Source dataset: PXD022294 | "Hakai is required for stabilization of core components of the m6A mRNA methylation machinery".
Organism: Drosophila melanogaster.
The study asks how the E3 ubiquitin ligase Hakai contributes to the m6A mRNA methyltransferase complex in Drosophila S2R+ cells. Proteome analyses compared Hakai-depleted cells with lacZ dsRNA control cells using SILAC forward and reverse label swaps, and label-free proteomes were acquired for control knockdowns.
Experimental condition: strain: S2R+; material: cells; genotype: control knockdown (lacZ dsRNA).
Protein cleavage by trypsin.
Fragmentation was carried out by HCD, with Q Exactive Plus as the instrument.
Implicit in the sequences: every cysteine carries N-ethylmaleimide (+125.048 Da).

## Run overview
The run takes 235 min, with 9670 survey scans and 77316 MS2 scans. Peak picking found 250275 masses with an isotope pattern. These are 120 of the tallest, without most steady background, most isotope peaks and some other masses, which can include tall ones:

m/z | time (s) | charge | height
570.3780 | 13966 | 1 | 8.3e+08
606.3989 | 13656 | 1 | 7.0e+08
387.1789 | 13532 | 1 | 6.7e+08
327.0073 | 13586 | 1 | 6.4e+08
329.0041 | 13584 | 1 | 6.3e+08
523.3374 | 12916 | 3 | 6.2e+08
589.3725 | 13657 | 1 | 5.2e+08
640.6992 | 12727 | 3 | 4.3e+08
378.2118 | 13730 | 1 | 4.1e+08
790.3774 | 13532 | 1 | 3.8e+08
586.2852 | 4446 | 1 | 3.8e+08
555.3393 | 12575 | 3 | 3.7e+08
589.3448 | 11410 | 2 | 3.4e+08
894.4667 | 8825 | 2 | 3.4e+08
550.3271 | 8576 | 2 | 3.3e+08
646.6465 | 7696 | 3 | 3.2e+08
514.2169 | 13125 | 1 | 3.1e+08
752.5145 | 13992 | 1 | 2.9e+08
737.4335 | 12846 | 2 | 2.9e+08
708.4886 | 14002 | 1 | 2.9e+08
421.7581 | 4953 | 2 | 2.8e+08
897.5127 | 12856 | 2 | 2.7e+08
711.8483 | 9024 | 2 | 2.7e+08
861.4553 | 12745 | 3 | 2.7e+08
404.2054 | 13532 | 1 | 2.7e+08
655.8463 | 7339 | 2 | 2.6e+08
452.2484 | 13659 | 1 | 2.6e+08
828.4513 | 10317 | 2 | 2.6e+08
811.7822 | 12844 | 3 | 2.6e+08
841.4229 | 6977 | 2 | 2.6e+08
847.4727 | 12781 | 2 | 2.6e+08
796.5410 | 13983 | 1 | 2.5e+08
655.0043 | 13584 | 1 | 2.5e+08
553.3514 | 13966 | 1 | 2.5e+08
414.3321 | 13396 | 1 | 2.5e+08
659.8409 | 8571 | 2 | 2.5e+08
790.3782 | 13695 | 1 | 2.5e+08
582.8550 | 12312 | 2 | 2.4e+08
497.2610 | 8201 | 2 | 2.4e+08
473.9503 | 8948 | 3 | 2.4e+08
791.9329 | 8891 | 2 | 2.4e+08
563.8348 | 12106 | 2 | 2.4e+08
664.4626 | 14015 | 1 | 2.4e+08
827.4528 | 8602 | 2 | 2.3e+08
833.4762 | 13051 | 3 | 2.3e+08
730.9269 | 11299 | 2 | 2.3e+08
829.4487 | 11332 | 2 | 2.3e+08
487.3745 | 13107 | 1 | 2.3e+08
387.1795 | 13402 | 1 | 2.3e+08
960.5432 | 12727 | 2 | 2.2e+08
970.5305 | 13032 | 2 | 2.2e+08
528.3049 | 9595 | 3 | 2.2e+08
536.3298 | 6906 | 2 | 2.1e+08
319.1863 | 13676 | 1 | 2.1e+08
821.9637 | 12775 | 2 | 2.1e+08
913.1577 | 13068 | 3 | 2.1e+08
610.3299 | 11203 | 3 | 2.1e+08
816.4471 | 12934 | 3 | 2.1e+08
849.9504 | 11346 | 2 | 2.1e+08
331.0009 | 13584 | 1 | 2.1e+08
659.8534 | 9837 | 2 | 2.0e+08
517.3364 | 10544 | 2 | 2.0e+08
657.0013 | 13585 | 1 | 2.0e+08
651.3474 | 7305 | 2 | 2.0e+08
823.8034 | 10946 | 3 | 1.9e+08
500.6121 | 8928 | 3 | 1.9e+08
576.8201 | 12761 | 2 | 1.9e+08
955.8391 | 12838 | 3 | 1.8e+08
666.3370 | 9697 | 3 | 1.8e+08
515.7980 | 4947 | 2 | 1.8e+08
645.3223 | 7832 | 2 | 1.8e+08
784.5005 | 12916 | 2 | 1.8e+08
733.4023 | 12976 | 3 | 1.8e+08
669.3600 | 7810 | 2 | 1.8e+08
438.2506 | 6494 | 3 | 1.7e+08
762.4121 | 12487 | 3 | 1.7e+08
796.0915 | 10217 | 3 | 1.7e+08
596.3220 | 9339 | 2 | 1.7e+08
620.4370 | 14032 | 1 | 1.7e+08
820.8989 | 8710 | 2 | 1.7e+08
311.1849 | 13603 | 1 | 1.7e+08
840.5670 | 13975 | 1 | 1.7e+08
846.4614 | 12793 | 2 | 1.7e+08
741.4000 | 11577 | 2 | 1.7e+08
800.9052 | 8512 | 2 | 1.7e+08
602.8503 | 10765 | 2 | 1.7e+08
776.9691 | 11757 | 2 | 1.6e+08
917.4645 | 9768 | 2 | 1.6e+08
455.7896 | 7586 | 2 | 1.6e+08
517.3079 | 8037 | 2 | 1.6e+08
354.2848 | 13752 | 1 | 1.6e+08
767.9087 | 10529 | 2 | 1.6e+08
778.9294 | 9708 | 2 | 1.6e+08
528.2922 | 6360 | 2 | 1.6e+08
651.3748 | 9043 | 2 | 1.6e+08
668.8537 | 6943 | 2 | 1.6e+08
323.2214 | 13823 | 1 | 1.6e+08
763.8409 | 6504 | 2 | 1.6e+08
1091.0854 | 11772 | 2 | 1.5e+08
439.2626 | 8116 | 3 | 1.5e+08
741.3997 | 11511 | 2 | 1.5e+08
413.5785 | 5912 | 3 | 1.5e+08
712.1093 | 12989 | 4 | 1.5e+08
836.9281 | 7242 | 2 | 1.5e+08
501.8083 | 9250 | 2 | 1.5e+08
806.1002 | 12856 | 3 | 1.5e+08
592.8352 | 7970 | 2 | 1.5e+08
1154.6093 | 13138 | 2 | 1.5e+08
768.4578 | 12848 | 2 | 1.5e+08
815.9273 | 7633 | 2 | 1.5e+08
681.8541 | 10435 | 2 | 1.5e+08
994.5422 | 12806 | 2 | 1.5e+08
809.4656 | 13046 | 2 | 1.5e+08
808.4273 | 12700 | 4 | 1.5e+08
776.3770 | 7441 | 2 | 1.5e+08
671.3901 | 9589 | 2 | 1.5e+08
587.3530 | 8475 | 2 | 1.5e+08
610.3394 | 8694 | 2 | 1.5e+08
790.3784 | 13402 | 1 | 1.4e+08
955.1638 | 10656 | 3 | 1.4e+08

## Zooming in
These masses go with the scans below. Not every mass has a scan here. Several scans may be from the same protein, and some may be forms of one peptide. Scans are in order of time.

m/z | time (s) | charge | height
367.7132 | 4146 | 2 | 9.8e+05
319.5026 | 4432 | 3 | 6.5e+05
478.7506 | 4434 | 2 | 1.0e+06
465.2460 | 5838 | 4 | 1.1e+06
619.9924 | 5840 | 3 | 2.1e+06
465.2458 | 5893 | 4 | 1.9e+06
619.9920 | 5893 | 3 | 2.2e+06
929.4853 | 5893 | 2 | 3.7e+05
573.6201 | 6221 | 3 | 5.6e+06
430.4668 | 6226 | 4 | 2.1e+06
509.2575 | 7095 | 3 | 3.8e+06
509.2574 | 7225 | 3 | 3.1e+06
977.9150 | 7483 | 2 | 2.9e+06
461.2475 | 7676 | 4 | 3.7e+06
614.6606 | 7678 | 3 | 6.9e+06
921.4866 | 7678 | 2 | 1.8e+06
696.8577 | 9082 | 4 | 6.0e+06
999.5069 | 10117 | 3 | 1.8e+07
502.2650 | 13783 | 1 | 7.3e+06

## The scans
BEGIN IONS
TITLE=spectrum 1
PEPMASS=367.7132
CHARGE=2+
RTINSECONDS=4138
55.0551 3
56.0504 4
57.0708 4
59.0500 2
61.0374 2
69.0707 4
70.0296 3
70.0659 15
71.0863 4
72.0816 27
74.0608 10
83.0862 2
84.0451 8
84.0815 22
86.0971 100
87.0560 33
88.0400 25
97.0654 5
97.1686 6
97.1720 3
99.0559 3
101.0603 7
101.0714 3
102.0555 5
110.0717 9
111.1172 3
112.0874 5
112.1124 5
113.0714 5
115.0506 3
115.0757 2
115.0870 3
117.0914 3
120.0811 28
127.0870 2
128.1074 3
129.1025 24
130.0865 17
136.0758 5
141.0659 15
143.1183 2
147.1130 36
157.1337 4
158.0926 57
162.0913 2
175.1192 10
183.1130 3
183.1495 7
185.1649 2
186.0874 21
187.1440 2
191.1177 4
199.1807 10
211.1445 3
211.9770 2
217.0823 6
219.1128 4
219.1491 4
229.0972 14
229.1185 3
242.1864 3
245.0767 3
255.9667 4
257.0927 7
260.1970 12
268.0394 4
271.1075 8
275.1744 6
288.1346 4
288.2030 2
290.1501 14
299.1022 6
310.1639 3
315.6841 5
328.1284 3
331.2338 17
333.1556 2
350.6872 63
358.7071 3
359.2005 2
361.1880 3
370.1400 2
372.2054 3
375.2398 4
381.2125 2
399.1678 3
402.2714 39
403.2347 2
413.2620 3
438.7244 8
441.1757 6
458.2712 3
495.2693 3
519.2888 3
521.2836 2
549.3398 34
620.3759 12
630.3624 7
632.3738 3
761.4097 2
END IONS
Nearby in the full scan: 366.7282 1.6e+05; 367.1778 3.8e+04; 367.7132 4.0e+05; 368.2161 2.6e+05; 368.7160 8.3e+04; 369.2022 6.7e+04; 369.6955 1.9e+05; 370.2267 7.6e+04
Hits:
  NAFAAIK (0.99)
Source protein: Hepatocyte growth factor-regulated tyrosine kinase substrate (Hrs, Q960X8)
Labelled peaks: 84.0815 (imm(K-17)) | 86.0971 (imm(L/I)) | 87.0560 (a1) | 120.0811 (imm(F)) | 129.1025 (y1-18) | 130.0865 (y1-17) | 147.1130 (y1) | 158.0926 (a2) | 186.0874 (b2) | 191.1177 (int(AF-28)) | 219.1128 (int(AF)) | 242.1864 (y2-18) | 260.1970 (y2) | 275.1744 (y5^2) | 290.1501 (int(AFA)) | 331.2338 (y3) | 333.1556 (b3) | 358.7071 (precursor-18^2) | 359.2005 (precursor-17^2) | 361.1880 (int(AFAA)) | 402.2714 (y4) | 403.2347 (int(FAAI)) | 549.3398 (y5) | 620.3759 (y6)

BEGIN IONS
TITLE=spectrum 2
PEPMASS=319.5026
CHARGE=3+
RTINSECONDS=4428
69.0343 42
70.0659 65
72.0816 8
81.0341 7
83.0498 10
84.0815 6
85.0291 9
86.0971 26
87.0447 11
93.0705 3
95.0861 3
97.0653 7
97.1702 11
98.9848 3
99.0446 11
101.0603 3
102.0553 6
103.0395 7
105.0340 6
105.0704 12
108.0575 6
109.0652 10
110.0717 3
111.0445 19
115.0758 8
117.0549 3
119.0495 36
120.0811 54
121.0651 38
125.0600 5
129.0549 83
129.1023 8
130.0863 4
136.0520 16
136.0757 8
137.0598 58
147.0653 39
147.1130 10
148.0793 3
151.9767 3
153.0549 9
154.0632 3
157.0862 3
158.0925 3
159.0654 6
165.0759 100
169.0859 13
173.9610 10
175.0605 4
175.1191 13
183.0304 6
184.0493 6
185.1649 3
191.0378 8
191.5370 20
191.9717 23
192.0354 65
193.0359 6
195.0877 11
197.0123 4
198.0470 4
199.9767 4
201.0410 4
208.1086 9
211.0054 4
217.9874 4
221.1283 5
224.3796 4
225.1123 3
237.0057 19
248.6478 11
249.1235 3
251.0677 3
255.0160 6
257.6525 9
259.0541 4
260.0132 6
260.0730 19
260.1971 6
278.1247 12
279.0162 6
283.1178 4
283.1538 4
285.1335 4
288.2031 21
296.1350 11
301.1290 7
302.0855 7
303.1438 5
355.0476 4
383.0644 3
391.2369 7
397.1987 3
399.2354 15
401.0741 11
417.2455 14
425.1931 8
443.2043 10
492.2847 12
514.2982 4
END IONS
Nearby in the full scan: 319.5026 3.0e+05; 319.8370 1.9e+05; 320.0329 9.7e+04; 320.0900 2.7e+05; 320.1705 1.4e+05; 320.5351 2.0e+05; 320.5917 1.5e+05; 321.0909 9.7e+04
Hits:
  GHTFPELR (0.99)
Source protein: Hepatocyte growth factor-regulated tyrosine kinase substrate (Hrs, Q960X8)
Labelled peaks: 70.0659 (imm(P)) | 86.0971 (imm(L/I)) | 102.0553 (imm(E)) | 110.0717 (imm(H)) | 120.0811 (imm(F)) | 158.0925 (y1-17) | 175.1191 (y1) | 195.0877 (b2) | 221.1283 (y5^3) | 248.6478 (y4-18^2) | 257.6525 (y4^2) | 278.1247 (b3-18) | 288.2031 (y2) | 296.1350 (b3) | 399.2354 (y3-18) | 417.2455 (y3) | 425.1931 (b4-18) | 443.2043 (b4) | 514.2982 (y4)

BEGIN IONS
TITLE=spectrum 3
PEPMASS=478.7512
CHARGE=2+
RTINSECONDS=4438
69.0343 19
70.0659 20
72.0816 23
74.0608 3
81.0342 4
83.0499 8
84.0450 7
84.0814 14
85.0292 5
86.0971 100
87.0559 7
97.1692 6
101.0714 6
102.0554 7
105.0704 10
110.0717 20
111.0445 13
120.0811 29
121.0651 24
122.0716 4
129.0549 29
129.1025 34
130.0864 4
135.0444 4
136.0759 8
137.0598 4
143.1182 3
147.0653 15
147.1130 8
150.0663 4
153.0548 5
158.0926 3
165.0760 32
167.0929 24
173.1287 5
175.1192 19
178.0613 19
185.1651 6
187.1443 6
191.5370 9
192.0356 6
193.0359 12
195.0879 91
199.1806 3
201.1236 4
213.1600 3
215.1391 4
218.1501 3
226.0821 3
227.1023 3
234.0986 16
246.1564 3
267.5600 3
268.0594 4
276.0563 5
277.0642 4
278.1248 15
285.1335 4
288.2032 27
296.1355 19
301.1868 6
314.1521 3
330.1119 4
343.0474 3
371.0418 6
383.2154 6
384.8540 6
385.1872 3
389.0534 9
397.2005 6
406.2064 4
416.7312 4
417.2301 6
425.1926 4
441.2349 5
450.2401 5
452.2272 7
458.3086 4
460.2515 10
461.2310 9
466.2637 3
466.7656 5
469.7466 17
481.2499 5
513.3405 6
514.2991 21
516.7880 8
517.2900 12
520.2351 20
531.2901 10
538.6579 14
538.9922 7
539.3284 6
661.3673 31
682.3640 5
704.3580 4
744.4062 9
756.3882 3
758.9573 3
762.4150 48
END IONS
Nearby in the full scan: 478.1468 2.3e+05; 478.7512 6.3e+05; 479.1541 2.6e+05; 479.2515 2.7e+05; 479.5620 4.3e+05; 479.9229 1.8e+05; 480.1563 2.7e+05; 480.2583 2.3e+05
The same neutral mass as scan 2, in a different charge state and at about the same time. Shared peaks include that scan's b2, b3, y1, y2 and y4.
Hits:
  GHTFPELR (0.99)
Source protein: Hepatocyte growth factor-regulated tyrosine kinase substrate (Hrs, Q960X8)
Labelled peaks: 70.0659 (imm(P)) | 74.0608 (imm(T)) | 84.0450 (imm(E-18)) | 86.0971 (imm(L/I)) | 102.0554 (imm(E)) | 110.0717 (imm(H)) | 120.0811 (imm(F)) | 158.0926 (y1-17) | 167.0929 (a2) | 175.1192 (y1) | 195.0879 (b2) | 227.1023 (int(PE)) | 278.1248 (b3-18) | 288.2032 (y2) | 296.1355 (b3) | 425.1926 (b4-18) | 441.2349 (y7-18^2) | 450.2401 (y7^2) | 469.7466 (precursor-18^2) | 514.2991 (y4) | 661.3673 (y5) | 744.4062 (y6-18) | 762.4150 (y6)

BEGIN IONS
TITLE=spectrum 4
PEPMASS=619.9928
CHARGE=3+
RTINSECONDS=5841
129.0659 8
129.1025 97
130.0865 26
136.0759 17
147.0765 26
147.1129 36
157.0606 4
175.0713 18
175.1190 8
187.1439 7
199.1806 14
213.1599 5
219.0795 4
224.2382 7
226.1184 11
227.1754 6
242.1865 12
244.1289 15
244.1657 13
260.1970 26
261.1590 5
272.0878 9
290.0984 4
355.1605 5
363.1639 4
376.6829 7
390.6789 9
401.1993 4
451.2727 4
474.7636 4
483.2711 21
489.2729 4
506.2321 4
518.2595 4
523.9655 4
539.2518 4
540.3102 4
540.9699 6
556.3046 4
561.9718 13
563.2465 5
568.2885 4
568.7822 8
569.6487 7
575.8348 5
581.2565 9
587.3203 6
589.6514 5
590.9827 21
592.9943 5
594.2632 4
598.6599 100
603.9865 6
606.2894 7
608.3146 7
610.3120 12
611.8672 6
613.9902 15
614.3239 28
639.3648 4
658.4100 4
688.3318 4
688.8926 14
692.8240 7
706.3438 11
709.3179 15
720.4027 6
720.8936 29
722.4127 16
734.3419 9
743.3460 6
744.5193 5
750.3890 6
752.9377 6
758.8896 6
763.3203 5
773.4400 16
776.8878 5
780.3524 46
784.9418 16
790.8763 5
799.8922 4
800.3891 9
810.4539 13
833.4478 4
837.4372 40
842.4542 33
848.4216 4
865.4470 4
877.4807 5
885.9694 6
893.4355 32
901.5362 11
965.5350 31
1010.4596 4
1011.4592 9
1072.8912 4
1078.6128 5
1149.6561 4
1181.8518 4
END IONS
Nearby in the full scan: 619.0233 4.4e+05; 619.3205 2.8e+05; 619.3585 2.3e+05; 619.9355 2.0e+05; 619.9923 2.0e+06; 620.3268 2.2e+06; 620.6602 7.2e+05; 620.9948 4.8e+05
Hits:
  SSDKYQAIKDTM[+15.9949]TILK (0.99)
Source protein: Hepatocyte growth factor-regulated tyrosine kinase substrate (Hrs, Q960X8)
Labelled peaks: 129.1025 (y1-18) | 130.0865 (y1-17) | 136.0759 (imm(Y)) | 147.0765 (a2) | 147.1129 (y1) | 157.0606 (b2-18) | 175.0713 (b2) | 187.1439 (y3^2) | 199.1806 (int(IL-28)) | 227.1754 (int(IL)) | 242.1865 (y2-18) | 244.1289 (int(DK)) | 260.1970 (y2) | 272.0878 (b3-18) | 290.0984 (b3) | 355.1605 (b6^2) | 363.1639 (int(YQA)) | 390.6789 (b7^2) | 451.2727 (y8-64^2) | 483.2711 (y8^2) | 561.9718 (y14^3) | 563.2465 (b5-18) | 568.7822 (b10^2) | 581.2565 (b5) | 590.9827 (y15^3) | 598.6599 (precursor-64^3) | 613.9902 (precursor-18^3) | 614.3239 (precursor-18^3 isotope) | 639.3648 (y11^2) | 658.4100 (y6-64) | 688.8926 (y12-64^2) | 692.8240 (b12^2) | 709.3179 (b6) | 720.8936 (y12^2) | 722.4127 (y6) | 734.3419 (b13-18^2) | 743.3460 (b13^2) | 752.9377 (y13-64^2) | 763.3203 (b7-17) | 773.4400 (y7-64) | 780.3524 (b7) | 784.9418 (y13^2) | 799.8922 (b14^2) | 810.4539 (y14-64^2) | 833.4478 (y14-18^2) | 837.4372 (y7) | 842.4542 (y14^2) | 865.4470 (a8) | 885.9694 (y15^2) | 893.4355 (b8) | 901.5362 (y8-64) | 965.5350 (y8) | 1078.6128 (y9) | 1149.6561 (y10)

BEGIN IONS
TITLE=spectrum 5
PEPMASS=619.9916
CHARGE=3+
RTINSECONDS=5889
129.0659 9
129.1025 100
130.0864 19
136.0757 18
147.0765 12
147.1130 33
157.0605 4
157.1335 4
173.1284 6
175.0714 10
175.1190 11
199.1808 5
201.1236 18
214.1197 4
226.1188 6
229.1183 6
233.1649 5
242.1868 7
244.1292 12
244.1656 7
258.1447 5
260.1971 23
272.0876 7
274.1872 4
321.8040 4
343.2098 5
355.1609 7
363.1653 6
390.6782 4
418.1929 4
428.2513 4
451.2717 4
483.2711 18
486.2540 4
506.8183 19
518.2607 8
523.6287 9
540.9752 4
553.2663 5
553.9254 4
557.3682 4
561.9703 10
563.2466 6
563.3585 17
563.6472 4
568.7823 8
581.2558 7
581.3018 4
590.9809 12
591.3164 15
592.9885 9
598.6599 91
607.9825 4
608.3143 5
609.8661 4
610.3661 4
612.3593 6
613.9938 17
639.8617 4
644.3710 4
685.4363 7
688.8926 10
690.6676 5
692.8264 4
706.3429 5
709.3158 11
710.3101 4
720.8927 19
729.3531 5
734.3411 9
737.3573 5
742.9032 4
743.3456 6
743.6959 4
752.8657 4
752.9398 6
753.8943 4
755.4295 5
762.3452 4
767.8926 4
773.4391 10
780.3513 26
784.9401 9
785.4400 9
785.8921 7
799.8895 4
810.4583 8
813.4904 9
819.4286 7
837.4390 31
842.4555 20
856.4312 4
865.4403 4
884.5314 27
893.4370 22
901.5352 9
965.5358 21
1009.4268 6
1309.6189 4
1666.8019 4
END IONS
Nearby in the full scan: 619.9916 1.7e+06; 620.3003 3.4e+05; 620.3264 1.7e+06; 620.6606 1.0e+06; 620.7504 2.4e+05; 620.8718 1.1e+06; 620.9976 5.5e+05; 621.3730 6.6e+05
Same precursor as scan 4. Shared peaks include that scan's y7, y8, y8^2, y12^2, y13^2, y14^2, y14^3 and y15^3.
Hits:
  SSDKYQAIKDTM[+15.9949]TILK (0.99)
Source protein: Hepatocyte growth factor-regulated tyrosine kinase substrate (Hrs, Q960X8)
Labelled peaks: 129.1025 (y1-18) | 130.0864 (y1-17) | 136.0757 (imm(Y)) | 147.0765 (a2) | 147.1130 (y1) | 157.0605 (b2-18) | 175.0714 (b2) | 242.1868 (y2-18) | 260.1971 (y2) | 272.0876 (b3-18) | 355.1609 (b6^2) | 363.1653 (int(YQA)) | 390.6782 (b7^2) | 418.1929 (b4) | 451.2717 (y8-64^2) | 483.2711 (y8^2) | 523.6287 (y13^3) | 557.3682 (y5-64) | 561.9703 (y14^3) | 563.2466 (b5-18) | 568.7823 (b10^2) | 581.2558 (b5) | 590.9809 (y15^3) | 591.3164 (y15^3 isotope) | 598.6599 (precursor-64^3) | 613.9938 (precursor-18^3) | 688.8926 (y12-64^2) | 692.8264 (b12^2) | 709.3158 (b6) | 720.8927 (y12^2) | 734.3411 (b13-18^2) | 743.3456 (b13^2) | 752.9398 (y13-64^2) | 762.3452 (b7-18) | 773.4391 (y7-64) | 780.3513 (b7) | 784.9401 (y13^2) | 785.4400 (y13^2 isotope) | 799.8895 (b14^2) | 810.4583 (y14-64^2) | 819.4286 (y7-18) | 837.4390 (y7) | 842.4555 (y14^2) | 856.4312 (b15^2) | 865.4403 (a8) | 893.4370 (b8) | 901.5352 (y8-64) | 965.5358 (y8)
Probably co-isolated: DLKAQQLVAVR (2+, m/z 620.87): 175.1190 (y1) | 229.1183 (b2) | 274.1872 (y2) | 428.2513 (b4) | 685.4363 (y6) | 813.4904 (y7) | 884.5314 (y8)

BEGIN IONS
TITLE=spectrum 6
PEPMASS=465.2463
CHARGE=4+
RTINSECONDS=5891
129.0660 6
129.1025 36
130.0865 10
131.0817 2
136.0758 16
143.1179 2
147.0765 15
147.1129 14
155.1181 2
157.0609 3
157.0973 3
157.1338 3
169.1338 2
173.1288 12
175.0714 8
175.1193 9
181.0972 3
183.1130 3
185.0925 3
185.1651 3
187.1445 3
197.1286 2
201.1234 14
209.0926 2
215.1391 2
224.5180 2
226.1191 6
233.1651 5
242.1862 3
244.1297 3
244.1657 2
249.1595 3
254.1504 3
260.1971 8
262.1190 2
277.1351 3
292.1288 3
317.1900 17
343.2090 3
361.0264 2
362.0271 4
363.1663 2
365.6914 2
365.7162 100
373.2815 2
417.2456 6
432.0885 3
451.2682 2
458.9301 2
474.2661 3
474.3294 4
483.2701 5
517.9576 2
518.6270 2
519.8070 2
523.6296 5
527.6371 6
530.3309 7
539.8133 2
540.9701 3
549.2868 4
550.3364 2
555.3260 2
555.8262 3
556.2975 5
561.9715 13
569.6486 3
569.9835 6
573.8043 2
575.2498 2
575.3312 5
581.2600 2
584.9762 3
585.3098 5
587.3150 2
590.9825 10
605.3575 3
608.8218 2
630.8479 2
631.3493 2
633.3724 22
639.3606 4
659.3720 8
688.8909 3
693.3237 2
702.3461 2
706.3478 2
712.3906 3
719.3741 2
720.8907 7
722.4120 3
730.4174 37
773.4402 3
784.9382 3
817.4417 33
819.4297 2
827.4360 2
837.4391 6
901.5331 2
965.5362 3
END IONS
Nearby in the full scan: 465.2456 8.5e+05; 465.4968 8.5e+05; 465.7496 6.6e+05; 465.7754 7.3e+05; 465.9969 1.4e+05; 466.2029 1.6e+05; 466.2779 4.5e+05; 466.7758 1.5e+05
The same neutral mass as scan 4, in a different charge state. The peaks in common include scan 4's y7, y8, y8^2, y11^2, y12^2, y13^2, y14^3 and y15^3.
Hits:
  SSDKYQAIKDTM[+15.9949]TILK (0.99)
Source protein: Hepatocyte growth factor-regulated tyrosine kinase substrate (Hrs, Q960X8)
Labelled peaks: 129.1025 (y1-18) | 130.0865 (y1-17) | 136.0758 (imm(Y)) | 147.0765 (a2) | 147.1129 (y1) | 157.0609 (b2-18) | 175.0714 (b2) | 187.1445 (y3^2) | 242.1862 (y2-18) | 260.1971 (y2) | 363.1663 (int(YQA)) | 373.2815 (y3) | 451.2682 (y8-64^2) | 474.2661 (y8-18^2) | 474.3294 (y4) | 483.2701 (y8^2) | 523.6296 (y13^3) | 539.8133 (y9^2) | 561.9715 (y14^3) | 575.3312 (y10^2) | 581.2600 (b5) | 590.9825 (y15^3) | 630.8479 (y11-17^2) | 631.3493 (y11-17^2 isotope) | 639.3606 (y11^2) | 688.8909 (y12-64^2) | 720.8907 (y12^2) | 722.4120 (y6) | 773.4402 (y7-64) | 784.9382 (y13^2) | 819.4297 (y7-18) | 837.4391 (y7) | 901.5331 (y8-64) | 965.5362 (y8)

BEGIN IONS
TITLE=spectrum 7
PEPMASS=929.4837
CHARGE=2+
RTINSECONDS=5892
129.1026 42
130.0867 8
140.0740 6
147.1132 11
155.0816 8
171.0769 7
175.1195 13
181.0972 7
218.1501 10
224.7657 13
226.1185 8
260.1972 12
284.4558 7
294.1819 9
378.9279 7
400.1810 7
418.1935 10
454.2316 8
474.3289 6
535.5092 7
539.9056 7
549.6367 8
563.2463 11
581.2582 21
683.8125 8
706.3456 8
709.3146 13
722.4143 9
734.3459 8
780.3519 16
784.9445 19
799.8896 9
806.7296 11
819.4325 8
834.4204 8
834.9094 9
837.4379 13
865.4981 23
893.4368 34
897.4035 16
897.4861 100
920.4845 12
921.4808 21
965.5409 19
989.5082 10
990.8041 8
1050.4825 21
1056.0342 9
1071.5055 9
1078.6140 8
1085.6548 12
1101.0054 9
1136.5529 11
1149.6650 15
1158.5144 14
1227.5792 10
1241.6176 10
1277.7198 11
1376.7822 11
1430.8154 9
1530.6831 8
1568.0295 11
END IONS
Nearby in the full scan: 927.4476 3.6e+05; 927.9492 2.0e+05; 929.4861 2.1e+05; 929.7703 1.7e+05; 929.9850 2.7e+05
Same neutral mass as scan 5, at another charge and at about the same time. Shared peaks include scan 5's b7, b8, b14^2, y1, y2, y7, y8 and y13^2.
Hits:
  SSDKYQAIKDTM[+15.9949]TILK (0.99)
Source protein: Hepatocyte growth factor-regulated tyrosine kinase substrate (Hrs, Q960X8)
Labelled peaks: 129.1026 (y1-18) | 130.0867 (y1-17) | 147.1132 (y1) | 260.1972 (y2) | 400.1810 (b4-18) | 418.1935 (b4) | 474.3289 (y4) | 563.2463 (b5-18) | 581.2582 (b5) | 683.8125 (b12-18^2) | 709.3146 (b6) | 722.4143 (y6) | 734.3459 (b13-18^2) | 780.3519 (b7) | 784.9445 (y13^2) | 799.8896 (b14^2) | 819.4325 (y7-18) | 837.4379 (y7) | 893.4368 (b8) | 897.4861 (precursor-64^2) | 920.4845 (precursor-18^2) | 965.5409 (y8) | 1078.6140 (y9) | 1085.6548 (y10-64) | 1136.5529 (b10) | 1149.6650 (y10) | 1277.7198 (y11) | 1376.7822 (y12-64)

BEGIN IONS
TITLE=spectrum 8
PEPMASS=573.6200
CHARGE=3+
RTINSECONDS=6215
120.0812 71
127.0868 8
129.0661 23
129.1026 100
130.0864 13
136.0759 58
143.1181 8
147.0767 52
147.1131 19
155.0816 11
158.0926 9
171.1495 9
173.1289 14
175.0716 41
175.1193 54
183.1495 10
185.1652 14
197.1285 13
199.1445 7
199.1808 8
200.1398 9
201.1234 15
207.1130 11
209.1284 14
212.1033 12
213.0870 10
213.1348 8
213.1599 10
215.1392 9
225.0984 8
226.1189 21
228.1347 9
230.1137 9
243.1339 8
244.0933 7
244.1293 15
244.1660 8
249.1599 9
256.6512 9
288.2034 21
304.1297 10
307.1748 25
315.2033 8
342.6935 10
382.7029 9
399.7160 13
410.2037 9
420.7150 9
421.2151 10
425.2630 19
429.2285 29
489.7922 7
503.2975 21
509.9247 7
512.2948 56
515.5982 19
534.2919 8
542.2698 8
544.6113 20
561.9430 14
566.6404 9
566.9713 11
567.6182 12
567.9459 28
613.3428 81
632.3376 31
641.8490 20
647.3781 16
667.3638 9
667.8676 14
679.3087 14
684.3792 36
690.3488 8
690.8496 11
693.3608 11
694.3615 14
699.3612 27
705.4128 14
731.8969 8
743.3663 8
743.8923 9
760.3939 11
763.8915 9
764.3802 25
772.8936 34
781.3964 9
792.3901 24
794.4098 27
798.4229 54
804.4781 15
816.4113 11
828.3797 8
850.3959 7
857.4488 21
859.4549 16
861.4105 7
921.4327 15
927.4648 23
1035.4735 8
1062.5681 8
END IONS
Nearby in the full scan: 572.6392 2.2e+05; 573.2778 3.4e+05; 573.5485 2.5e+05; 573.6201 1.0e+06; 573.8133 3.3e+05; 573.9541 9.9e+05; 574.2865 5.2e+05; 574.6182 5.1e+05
Hits:
  SSFDKNLENATSHLR (0.99)
Source protein: Hepatocyte growth factor-regulated tyrosine kinase substrate (Hrs, Q960X8)
Labelled peaks: 120.0812 (imm(F)) | 147.0767 (a2) | 158.0926 (y1-17) | 175.0716 (b2) | 175.1193 (y1) | 200.1398 (int(NL-28)) | 213.1348 (y3^2) | 215.1392 (int(LE-28)) | 225.0984 (int(SH)) | 228.1347 (int(NL)) | 243.1339 (int(LE)) | 244.0933 (int(EN)) | 244.1293 (int(DK)) | 256.6512 (y4^2) | 288.2034 (y2) | 304.1297 (b3-18) | 307.1748 (y5^2) | 342.6935 (y6^2) | 399.7160 (y7^2) | 425.2630 (y3) | 512.2948 (y4) | 515.5982 (y13^3) | 544.6113 (y14^3) | 567.6182 (precursor-18^3) | 567.9459 (precursor-17^3) | 613.3428 (y5) | 641.8490 (y11^2) | 679.3087 (b6) | 684.3792 (y6) | 690.8496 (y12-17^2) | 699.3612 (y12^2) | 763.8915 (y13-18^2) | 764.3802 (y13-17^2) | 772.8936 (y13^2) | 781.3964 (y7-17) | 792.3901 (b7) | 798.4229 (y7) | 816.4113 (y14^2) | 921.4327 (b8) | 927.4648 (y8) | 1035.4735 (b9)

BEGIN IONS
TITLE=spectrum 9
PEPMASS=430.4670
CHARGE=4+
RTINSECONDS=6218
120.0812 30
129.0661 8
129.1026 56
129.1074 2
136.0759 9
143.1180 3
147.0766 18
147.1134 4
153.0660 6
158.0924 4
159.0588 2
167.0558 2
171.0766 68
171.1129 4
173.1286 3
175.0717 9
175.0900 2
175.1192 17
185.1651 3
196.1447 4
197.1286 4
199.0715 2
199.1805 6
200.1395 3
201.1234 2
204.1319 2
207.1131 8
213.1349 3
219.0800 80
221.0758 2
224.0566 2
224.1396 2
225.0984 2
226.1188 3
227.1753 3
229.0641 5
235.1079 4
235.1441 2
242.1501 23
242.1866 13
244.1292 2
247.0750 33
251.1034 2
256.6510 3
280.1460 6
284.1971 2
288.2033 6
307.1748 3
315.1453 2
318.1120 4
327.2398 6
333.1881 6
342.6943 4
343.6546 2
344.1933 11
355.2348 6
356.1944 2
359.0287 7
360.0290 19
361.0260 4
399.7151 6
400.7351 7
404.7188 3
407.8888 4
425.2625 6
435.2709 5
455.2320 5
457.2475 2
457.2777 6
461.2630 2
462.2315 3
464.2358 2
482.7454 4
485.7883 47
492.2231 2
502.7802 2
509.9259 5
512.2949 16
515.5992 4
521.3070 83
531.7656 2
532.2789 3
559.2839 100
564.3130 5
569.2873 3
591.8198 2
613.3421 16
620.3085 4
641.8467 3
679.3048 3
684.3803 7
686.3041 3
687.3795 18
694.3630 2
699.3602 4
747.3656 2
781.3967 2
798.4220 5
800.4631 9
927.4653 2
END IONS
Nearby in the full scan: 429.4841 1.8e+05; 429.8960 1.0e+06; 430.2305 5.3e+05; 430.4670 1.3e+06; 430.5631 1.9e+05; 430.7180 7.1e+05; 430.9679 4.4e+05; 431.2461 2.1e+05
Same neutral mass as scan 8, at another charge and at about the same time. The peaks in common include scan 8's y6, y6^2, y7, y7^2, y8, y11^2, y12^2 and y13^3.
Hits:
  SSFDKNLENATSHLR (0.99)
Source protein: Hepatocyte growth factor-regulated tyrosine kinase substrate (Hrs, Q960X8)
Labelled peaks: 120.0812 (imm(F)) | 147.0766 (a2) | 158.0924 (y1-17) | 175.0717 (b2) | 175.1192 (y1) | 213.1349 (y3^2) | 256.6510 (y4^2) | 288.2033 (y2) | 307.1748 (y5^2) | 342.6943 (y6^2) | 399.7151 (y7^2) | 425.2625 (y3) | 455.2320 (y8-18^2) | 464.2358 (y8^2) | 512.2949 (y4) | 515.5992 (y13^3) | 569.2873 (y10-17^2) | 613.3421 (y5) | 641.8467 (y11^2) | 679.3048 (b6) | 684.3803 (y6) | 699.3602 (y12^2) | 781.3967 (y7-17) | 798.4220 (y7) | 927.4653 (y8)
Probably co-isolated: DMAGLLKPESAR (3+, m/z 429.90): 247.0750 (b2) | 318.1120 (b3) | 333.1881 (y3) | 462.2315 (y4) | 559.2839 (y5) | 687.3795 (y6) | 800.4631 (y7)

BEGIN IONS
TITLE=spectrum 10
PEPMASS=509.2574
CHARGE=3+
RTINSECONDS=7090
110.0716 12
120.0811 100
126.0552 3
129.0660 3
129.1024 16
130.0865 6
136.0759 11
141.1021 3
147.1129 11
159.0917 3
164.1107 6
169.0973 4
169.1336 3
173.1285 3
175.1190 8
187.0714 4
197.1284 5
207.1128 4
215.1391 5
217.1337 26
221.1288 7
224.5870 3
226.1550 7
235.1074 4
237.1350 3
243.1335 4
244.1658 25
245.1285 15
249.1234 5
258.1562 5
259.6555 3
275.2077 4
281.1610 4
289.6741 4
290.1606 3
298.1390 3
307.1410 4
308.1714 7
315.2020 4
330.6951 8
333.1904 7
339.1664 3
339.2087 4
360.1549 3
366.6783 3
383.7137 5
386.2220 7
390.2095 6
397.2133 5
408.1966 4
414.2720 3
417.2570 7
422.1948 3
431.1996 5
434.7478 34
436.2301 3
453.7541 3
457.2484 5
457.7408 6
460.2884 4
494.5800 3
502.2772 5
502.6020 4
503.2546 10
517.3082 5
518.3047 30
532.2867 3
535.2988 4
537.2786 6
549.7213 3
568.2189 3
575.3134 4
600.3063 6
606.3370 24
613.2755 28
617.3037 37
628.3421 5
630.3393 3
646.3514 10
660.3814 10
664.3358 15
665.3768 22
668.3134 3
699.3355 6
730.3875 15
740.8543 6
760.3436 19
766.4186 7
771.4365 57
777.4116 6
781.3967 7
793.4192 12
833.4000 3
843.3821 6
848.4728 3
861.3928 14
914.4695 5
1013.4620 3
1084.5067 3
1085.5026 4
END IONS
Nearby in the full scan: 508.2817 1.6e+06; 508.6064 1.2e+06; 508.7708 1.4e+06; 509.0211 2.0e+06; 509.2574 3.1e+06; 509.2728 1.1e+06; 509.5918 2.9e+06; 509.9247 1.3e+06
Hits:
  CRVEFTFTNRK (0.99)
Source protein: Hepatocyte growth factor-regulated tyrosine kinase substrate (Hrs, Q960X8)
Labelled peaks: 120.0811 (imm(F)) | 129.1024 (y1-18) | 130.0865 (y1-17) | 147.1129 (y1) | 259.6555 (y4^2) | 298.1390 (b4-18^2) | 307.1410 (b4^2) | 333.1904 (y5^2) | 383.7137 (y6^2) | 417.2570 (y3) | 422.1948 (b6-18^2) | 431.1996 (b6^2) | 457.2484 (y7^2) | 503.2546 (precursor-18^3) | 518.3047 (y4) | 532.2867 (int(RVEF)) | 613.2755 (b4) | 665.3768 (y5) | 760.3436 (b5) | 766.4186 (y6) | 833.4000 (a6) | 843.3821 (b6-18) | 861.3928 (b6)

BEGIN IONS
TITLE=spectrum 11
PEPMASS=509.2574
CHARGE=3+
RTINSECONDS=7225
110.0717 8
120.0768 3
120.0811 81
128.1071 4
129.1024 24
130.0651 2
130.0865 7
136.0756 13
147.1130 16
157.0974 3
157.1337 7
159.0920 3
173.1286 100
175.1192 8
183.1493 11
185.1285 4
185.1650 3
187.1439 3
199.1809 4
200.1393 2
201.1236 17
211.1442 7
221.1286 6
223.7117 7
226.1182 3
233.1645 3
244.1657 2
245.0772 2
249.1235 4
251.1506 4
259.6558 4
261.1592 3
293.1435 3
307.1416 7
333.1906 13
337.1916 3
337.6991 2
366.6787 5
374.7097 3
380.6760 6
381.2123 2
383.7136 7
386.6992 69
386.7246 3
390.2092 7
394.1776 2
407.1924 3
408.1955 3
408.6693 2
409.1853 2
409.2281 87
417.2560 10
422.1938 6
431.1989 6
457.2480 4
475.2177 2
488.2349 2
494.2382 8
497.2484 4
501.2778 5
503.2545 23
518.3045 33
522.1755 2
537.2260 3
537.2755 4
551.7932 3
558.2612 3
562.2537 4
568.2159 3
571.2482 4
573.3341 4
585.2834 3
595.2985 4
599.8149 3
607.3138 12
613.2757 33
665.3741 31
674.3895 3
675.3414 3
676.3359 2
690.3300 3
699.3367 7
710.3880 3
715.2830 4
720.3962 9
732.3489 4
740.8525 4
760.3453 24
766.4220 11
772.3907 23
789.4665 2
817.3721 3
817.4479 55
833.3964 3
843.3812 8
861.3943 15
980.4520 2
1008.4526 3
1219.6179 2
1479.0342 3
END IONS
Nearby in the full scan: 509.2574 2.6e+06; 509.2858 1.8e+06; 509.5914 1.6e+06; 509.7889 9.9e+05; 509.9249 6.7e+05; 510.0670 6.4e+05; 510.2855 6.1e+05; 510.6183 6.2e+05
The same precursor as scan 10, but 2 min later. The peaks in common include scan 10's y3, y4, y4^2, y5, y5^2, y6, y6^2 and y7^2.
Hits:
  CRVEFTFTNRK (0.99)
Source protein: Hepatocyte growth factor-regulated tyrosine kinase substrate (Hrs, Q960X8)
Labelled peaks: 120.0811 (imm(F)) | 129.1024 (y1-18) | 130.0865 (y1-17) | 147.1130 (y1) | 259.6558 (y4^2) | 307.1416 (b4^2) | 333.1906 (y5^2) | 374.7097 (y6-18^2) | 380.6760 (b5^2) | 383.7136 (y6^2) | 417.2560 (y3) | 422.1938 (b6-18^2) | 431.1989 (b6^2) | 457.2480 (y7^2) | 501.2778 (y4-17) | 503.2545 (precursor-18^3) | 518.3045 (y4) | 585.2834 (a4) | 613.2757 (b4) | 665.3741 (y5) | 690.3300 (b10^2) | 732.3489 (a5) | 760.3453 (b5) | 766.4220 (y6) | 833.3964 (a6) | 843.3812 (b6-18) | 861.3943 (b6) | 1008.4526 (b7)

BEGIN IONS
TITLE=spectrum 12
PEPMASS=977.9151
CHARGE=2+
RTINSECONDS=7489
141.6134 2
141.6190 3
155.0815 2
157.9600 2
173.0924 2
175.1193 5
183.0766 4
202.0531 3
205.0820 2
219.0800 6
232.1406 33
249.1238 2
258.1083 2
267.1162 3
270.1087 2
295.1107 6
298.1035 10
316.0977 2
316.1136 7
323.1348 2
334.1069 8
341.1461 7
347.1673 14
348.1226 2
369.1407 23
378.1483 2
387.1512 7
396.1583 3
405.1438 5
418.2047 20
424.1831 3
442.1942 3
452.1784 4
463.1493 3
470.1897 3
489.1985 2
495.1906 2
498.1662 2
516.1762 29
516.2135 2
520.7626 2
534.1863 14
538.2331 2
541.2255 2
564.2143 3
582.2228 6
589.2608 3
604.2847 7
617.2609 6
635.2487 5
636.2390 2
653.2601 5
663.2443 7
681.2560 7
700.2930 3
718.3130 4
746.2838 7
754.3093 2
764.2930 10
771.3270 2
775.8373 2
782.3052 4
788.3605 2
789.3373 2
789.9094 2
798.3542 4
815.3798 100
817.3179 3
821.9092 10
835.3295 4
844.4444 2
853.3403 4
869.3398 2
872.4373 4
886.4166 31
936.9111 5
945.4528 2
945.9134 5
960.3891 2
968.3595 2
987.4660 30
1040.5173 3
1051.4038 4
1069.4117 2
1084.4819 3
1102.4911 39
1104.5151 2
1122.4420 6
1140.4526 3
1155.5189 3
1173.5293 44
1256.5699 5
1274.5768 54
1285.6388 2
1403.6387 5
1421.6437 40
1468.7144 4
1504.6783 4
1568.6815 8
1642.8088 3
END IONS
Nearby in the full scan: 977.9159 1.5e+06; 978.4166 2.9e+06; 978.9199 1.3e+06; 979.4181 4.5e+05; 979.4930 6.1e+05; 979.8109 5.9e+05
Hits:
  EADAM[+15.9949]FTADTAPNWADGR (0.99)
Source protein: Hepatocyte growth factor-regulated tyrosine kinase substrate (Hrs, Q960X8)
Labelled peaks: 173.0924 (a2) | 175.1193 (y1) | 183.0766 (b2-18) | 219.0800 (int(AM[+15.9949])) | 232.1406 (y2) | 249.1238 (int(FT)) | 258.1083 (int(ADA)) | 267.1162 (int(M[+15.9949]F-28)) | 295.1107 (int(M[+15.9949]F)) | 298.1035 (b3-18) | 316.1136 (b3) | 334.1069 (int(DAM[+15.9949])) | 347.1673 (y3) | 369.1407 (b4-18) | 378.1483 (int(M[+15.9949]FT-18)) | 387.1512 (b4) | 396.1583 (int(M[+15.9949]FT)) | 405.1438 (int(ADAM[+15.9949])) | 418.2047 (y4) | 470.1897 (b5-64) | 516.1762 (b5-18) | 534.1863 (b5) | 604.2847 (y5) | 617.2609 (b6-64) | 653.2601 (a6) | 663.2443 (b6-18) | 681.2560 (b6) | 754.3093 (a7) | 764.2930 (b7-18) | 775.8373 (y14-18^2) | 782.3052 (b7) | 789.3373 (b8-64) | 798.3542 (y7-17) | 815.3798 (y7) | 835.3295 (b8-18) | 853.3403 (b8) | 886.4166 (y8) | 945.9134 (precursor-64^2) | 968.3595 (b9) | 987.4660 (y9) | 1051.4038 (b10-18) | 1069.4117 (b10) | 1084.4819 (y10-18) | 1102.4911 (y10) | 1122.4420 (b11-18) | 1140.4526 (b11) | 1155.5189 (y11-18) | 1173.5293 (y11) | 1256.5699 (y12-18) | 1274.5768 (y12) | 1403.6387 (y13-18) | 1421.6437 (y13) | 1504.6783 (y14-64) | 1568.6815 (y14)

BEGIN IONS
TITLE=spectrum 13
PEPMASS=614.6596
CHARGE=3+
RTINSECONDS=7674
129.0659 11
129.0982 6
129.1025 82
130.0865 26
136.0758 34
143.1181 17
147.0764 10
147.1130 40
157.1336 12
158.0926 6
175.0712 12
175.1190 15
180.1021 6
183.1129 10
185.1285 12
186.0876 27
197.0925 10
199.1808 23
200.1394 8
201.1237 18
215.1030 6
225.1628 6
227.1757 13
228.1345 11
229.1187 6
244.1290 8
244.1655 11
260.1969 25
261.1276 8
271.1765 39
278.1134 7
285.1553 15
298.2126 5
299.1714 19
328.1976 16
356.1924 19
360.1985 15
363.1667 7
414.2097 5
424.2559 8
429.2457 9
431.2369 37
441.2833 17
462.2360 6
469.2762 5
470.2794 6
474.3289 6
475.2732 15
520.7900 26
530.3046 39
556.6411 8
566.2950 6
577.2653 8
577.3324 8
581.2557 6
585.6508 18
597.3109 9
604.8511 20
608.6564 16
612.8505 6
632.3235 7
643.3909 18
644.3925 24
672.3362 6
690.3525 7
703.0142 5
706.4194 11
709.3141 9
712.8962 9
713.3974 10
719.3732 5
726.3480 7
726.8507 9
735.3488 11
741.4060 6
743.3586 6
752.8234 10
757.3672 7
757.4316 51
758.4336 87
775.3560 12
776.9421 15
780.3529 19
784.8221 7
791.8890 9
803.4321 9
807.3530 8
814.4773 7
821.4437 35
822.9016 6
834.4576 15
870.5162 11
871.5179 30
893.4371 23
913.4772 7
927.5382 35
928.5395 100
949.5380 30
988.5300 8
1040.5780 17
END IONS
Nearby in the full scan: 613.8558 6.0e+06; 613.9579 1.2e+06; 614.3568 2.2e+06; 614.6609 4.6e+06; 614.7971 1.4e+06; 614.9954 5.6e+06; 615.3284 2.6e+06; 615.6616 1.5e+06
Compared with scan 7, this peptide measures about 16.00 Da lighter. The peaks in common include scan 7's b5, b6, b7, b8, y1, y2 and y4. Shifted by that mass, divided by the ion's charge: scan 7's b14^2 to 791.8890, y6 to 706.4194, y7 to 821.4437, y8 to 949.5380, y13^2 to 776.9421.
Hits:
  SSDKYQAIKDTMTILK (0.99)
Source protein: Hepatocyte growth factor-regulated tyrosine kinase substrate (Hrs, Q960X8)
Labelled peaks: 129.1025 (y1-18) | 130.0865 (y1-17) | 136.0758 (imm(Y)) | 147.0764 (a2) | 147.1130 (y1) | 175.0712 (b2) | 260.1969 (y2) | 363.1667 (int(YQA)) | 441.2833 (int(QAIK)) | 474.3289 (y4) | 475.2732 (y8^2) | 556.6411 (y14^3) | 581.2557 (b5) | 585.6508 (y15^3) | 608.6564 (precursor-18^3) | 706.4194 (y6) | 709.3141 (b6) | 712.8962 (y12^2) | 713.3974 (y12^2 isotope) | 726.3480 (b13-18^2) | 726.8507 (b13-18^2 isotope) | 735.3488 (b13^2) | 776.9421 (y13^2) | 780.3529 (b7) | 791.8890 (b14^2) | 803.4321 (y7-18) | 821.4437 (y7) | 834.4576 (y14^2) | 893.4371 (b8) | 949.5380 (y8)
Probably co-isolated: AGGLGINLVAANR (2+, m/z 613.35): 129.0659 (b2) | 175.1190 (y1) | 186.0876 (b3) | 299.1714 (b4) | 356.1924 (b5) | 360.1985 (y3) | 431.2369 (y4) | 469.2762 (b6) | 530.3046 (y5) | 643.3909 (y6) | 757.4316 (y7) | 870.5162 (y8) | 927.5382 (y9)

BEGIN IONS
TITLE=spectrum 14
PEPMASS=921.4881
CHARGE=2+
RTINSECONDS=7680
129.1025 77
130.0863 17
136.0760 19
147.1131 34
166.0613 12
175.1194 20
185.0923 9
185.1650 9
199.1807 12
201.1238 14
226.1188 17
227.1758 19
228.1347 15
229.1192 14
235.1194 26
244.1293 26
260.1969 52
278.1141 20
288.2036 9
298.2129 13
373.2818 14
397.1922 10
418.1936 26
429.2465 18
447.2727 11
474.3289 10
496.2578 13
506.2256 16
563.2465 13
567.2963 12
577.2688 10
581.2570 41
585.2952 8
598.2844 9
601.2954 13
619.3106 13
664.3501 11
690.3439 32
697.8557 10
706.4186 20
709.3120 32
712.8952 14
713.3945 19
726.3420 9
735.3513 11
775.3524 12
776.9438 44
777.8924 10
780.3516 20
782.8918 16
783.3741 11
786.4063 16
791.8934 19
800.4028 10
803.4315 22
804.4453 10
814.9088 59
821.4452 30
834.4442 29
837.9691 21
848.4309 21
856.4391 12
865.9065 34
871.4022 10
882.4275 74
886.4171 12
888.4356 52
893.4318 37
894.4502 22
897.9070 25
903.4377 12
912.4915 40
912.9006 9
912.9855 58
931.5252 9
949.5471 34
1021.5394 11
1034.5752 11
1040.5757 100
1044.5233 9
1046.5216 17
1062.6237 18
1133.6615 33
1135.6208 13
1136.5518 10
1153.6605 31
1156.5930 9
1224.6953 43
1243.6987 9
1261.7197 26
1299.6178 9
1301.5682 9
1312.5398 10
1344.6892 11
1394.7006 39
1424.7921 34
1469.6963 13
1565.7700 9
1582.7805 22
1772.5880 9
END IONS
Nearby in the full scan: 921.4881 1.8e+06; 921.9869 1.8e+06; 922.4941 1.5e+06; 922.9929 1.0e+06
Same neutral mass as scan 13, at another charge and at about the same time. Shared peaks include that scan's y1, y2, y4, y6, y7, y8, y12^2 and y13^2.
Hits:
  SSDKYQAIKDTMTILK (0.99)
Source protein: Hepatocyte growth factor-regulated tyrosine kinase substrate (Hrs, Q960X8)
Labelled peaks: 129.1025 (y1-18) | 130.0863 (y1-17) | 136.0760 (imm(Y)) | 147.1131 (y1) | 199.1807 (int(IL-28)) | 227.1758 (int(IL)) | 244.1293 (int(DK)) | 260.1969 (y2) | 373.2818 (y3) | 418.1936 (b4) | 474.3289 (y4) | 563.2465 (b5-18) | 581.2570 (b5) | 619.3106 (b11^2) | 706.4186 (y6) | 709.3120 (b6) | 712.8952 (y12^2) | 713.3945 (y12^2 isotope) | 726.3420 (b13-18^2) | 735.3513 (b13^2) | 776.9438 (y13^2) | 780.3516 (b7) | 782.8918 (b14-18^2) | 783.3741 (b14-17^2) | 791.8934 (b14^2) | 803.4315 (y7-18) | 821.4452 (y7) | 848.4309 (b15^2) | 893.4318 (b8) | 912.4915 (precursor-18^2) | 912.9855 (precursor-18^2 isotope) | 931.5252 (y8-18) | 949.5471 (y8) | 1021.5394 (b9) | 1062.6237 (y9) | 1133.6615 (y10) | 1136.5518 (b10) | 1243.6987 (y11-18) | 1261.7197 (y11) | 1424.7921 (y12) | 1469.6963 (b13) | 1582.7805 (b14)

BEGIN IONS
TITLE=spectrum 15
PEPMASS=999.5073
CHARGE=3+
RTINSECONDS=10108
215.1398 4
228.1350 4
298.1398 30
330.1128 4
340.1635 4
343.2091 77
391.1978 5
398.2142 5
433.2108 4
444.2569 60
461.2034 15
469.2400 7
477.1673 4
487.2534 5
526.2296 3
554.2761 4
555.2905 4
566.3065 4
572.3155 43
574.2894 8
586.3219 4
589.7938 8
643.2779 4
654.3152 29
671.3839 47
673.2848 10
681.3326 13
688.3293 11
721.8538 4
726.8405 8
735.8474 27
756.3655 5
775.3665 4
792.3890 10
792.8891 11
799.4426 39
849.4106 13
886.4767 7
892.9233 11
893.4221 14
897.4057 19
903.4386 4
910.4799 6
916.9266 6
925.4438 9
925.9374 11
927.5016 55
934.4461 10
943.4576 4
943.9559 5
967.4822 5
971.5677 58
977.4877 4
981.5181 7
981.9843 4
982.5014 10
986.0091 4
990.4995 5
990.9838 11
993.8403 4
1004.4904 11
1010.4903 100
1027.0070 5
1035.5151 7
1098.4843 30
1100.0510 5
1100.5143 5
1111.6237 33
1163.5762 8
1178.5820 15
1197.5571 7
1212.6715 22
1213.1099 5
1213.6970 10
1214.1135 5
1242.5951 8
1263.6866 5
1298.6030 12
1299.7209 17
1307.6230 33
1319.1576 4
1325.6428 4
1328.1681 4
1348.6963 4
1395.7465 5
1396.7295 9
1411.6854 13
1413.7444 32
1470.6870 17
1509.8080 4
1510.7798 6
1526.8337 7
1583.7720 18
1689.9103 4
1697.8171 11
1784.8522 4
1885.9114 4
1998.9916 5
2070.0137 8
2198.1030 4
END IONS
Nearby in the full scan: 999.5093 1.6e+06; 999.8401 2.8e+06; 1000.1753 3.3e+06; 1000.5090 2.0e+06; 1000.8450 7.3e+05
Hits:
  SGPRPADSELPAEYLNSTLAQQVQTPAR (0.99)
Source protein: Hepatocyte growth factor-regulated tyrosine kinase substrate (Hrs, Q960X8)
Labelled peaks: 215.1398 (int(TL)) | 228.1350 (int(LN)) | 298.1398 (int(PAE)) | 343.2091 (y3) | 391.1978 (int(YLN)) | 398.2142 (b4) | 444.2569 (y4) | 461.2034 (int(PAEY)) | 554.2761 (b11^2) | 555.2905 (y5-17) | 566.3065 (b6) | 572.3155 (y5) | 574.2894 (int(PAEYL)) | 589.7938 (b12^2) | 654.3152 (b13^2) | 671.3839 (y6) | 681.3326 (b7) | 688.3293 (int(PAEYLN)) | 726.8405 (b14-18^2) | 735.8474 (b14^2) | 792.3890 (b15^2) | 792.8891 (b15^2 isotope) | 799.4426 (y7) | 849.4106 (b16^2) | 892.9233 (b17^2) | 893.4221 (b17^2 isotope) | 897.4057 (b9) | 910.4799 (y8-17) | 927.5016 (y8) | 934.4461 (b18-18^2) | 943.4576 (b18^2) | 943.9559 (b18^2 isotope) | 981.5181 (y9-17) | 982.5014 (a10) | 990.9838 (b19-18^2) | 993.8403 (precursor-17^3) | 1010.4903 (b10) | 1027.0070 (b20-17^2) | 1035.5151 (b20^2) | 1111.6237 (y10) | 1163.5762 (b22^2) | 1178.5820 (b12) | 1212.6715 (y11) | 1213.1099 (b23^2) | 1307.6230 (b13) | 1395.7465 (y13-18) | 1396.7295 (y13-17) | 1413.7444 (y13) | 1470.6870 (b14) | 1509.8080 (y14-17) | 1526.8337 (y14) | 1583.7720 (b15) | 1697.8171 (b16) | 1784.8522 (b17) | 1998.9916 (b19) | 2070.0137 (b20)

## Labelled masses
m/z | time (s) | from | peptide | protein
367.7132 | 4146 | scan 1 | NAFAAIK | Hrs
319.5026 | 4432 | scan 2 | GHTFPELR | Hrs
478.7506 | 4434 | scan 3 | GHTFPELR | Hrs
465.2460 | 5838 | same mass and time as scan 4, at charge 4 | SSDKYQAIKDTM[+15.9949]TILK | Hrs
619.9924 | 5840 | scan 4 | SSDKYQAIKDTM[+15.9949]TILK | Hrs
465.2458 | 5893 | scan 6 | SSDKYQAIKDTM[+15.9949]TILK | Hrs
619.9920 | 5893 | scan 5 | SSDKYQAIKDTM[+15.9949]TILK | Hrs
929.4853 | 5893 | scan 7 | SSDKYQAIKDTM[+15.9949]TILK | Hrs
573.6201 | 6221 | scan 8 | SSFDKNLENATSHLR | Hrs
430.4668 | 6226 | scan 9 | SSFDKNLENATSHLR | Hrs
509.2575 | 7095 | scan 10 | CRVEFTFTNRK | Hrs
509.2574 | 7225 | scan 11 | CRVEFTFTNRK | Hrs
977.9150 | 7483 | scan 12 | EADAM[+15.9949]FTADTAPNWADGR | Hrs
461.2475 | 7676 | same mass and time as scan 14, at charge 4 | SSDKYQAIKDTMTILK | Hrs
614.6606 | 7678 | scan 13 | SSDKYQAIKDTMTILK | Hrs
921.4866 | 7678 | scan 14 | SSDKYQAIKDTMTILK | Hrs
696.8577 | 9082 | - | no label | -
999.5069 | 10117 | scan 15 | SGPRPADSELPAEYLNSTLAQQVQTPAR | Hrs
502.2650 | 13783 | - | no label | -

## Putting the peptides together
- Scans 1, 2, 3, 4, 5, 6, 7, 8, 9, 10, 11, 12, 13, 14 and 15: 7 peptides of Hepatocyte growth factor-regulated tyrosine kinase substrate (Hrs, Q960X8). These scans cover residues 4-18, 42-48, 119-134, 137-162, 167-177 and 229-256 of its 760 residues.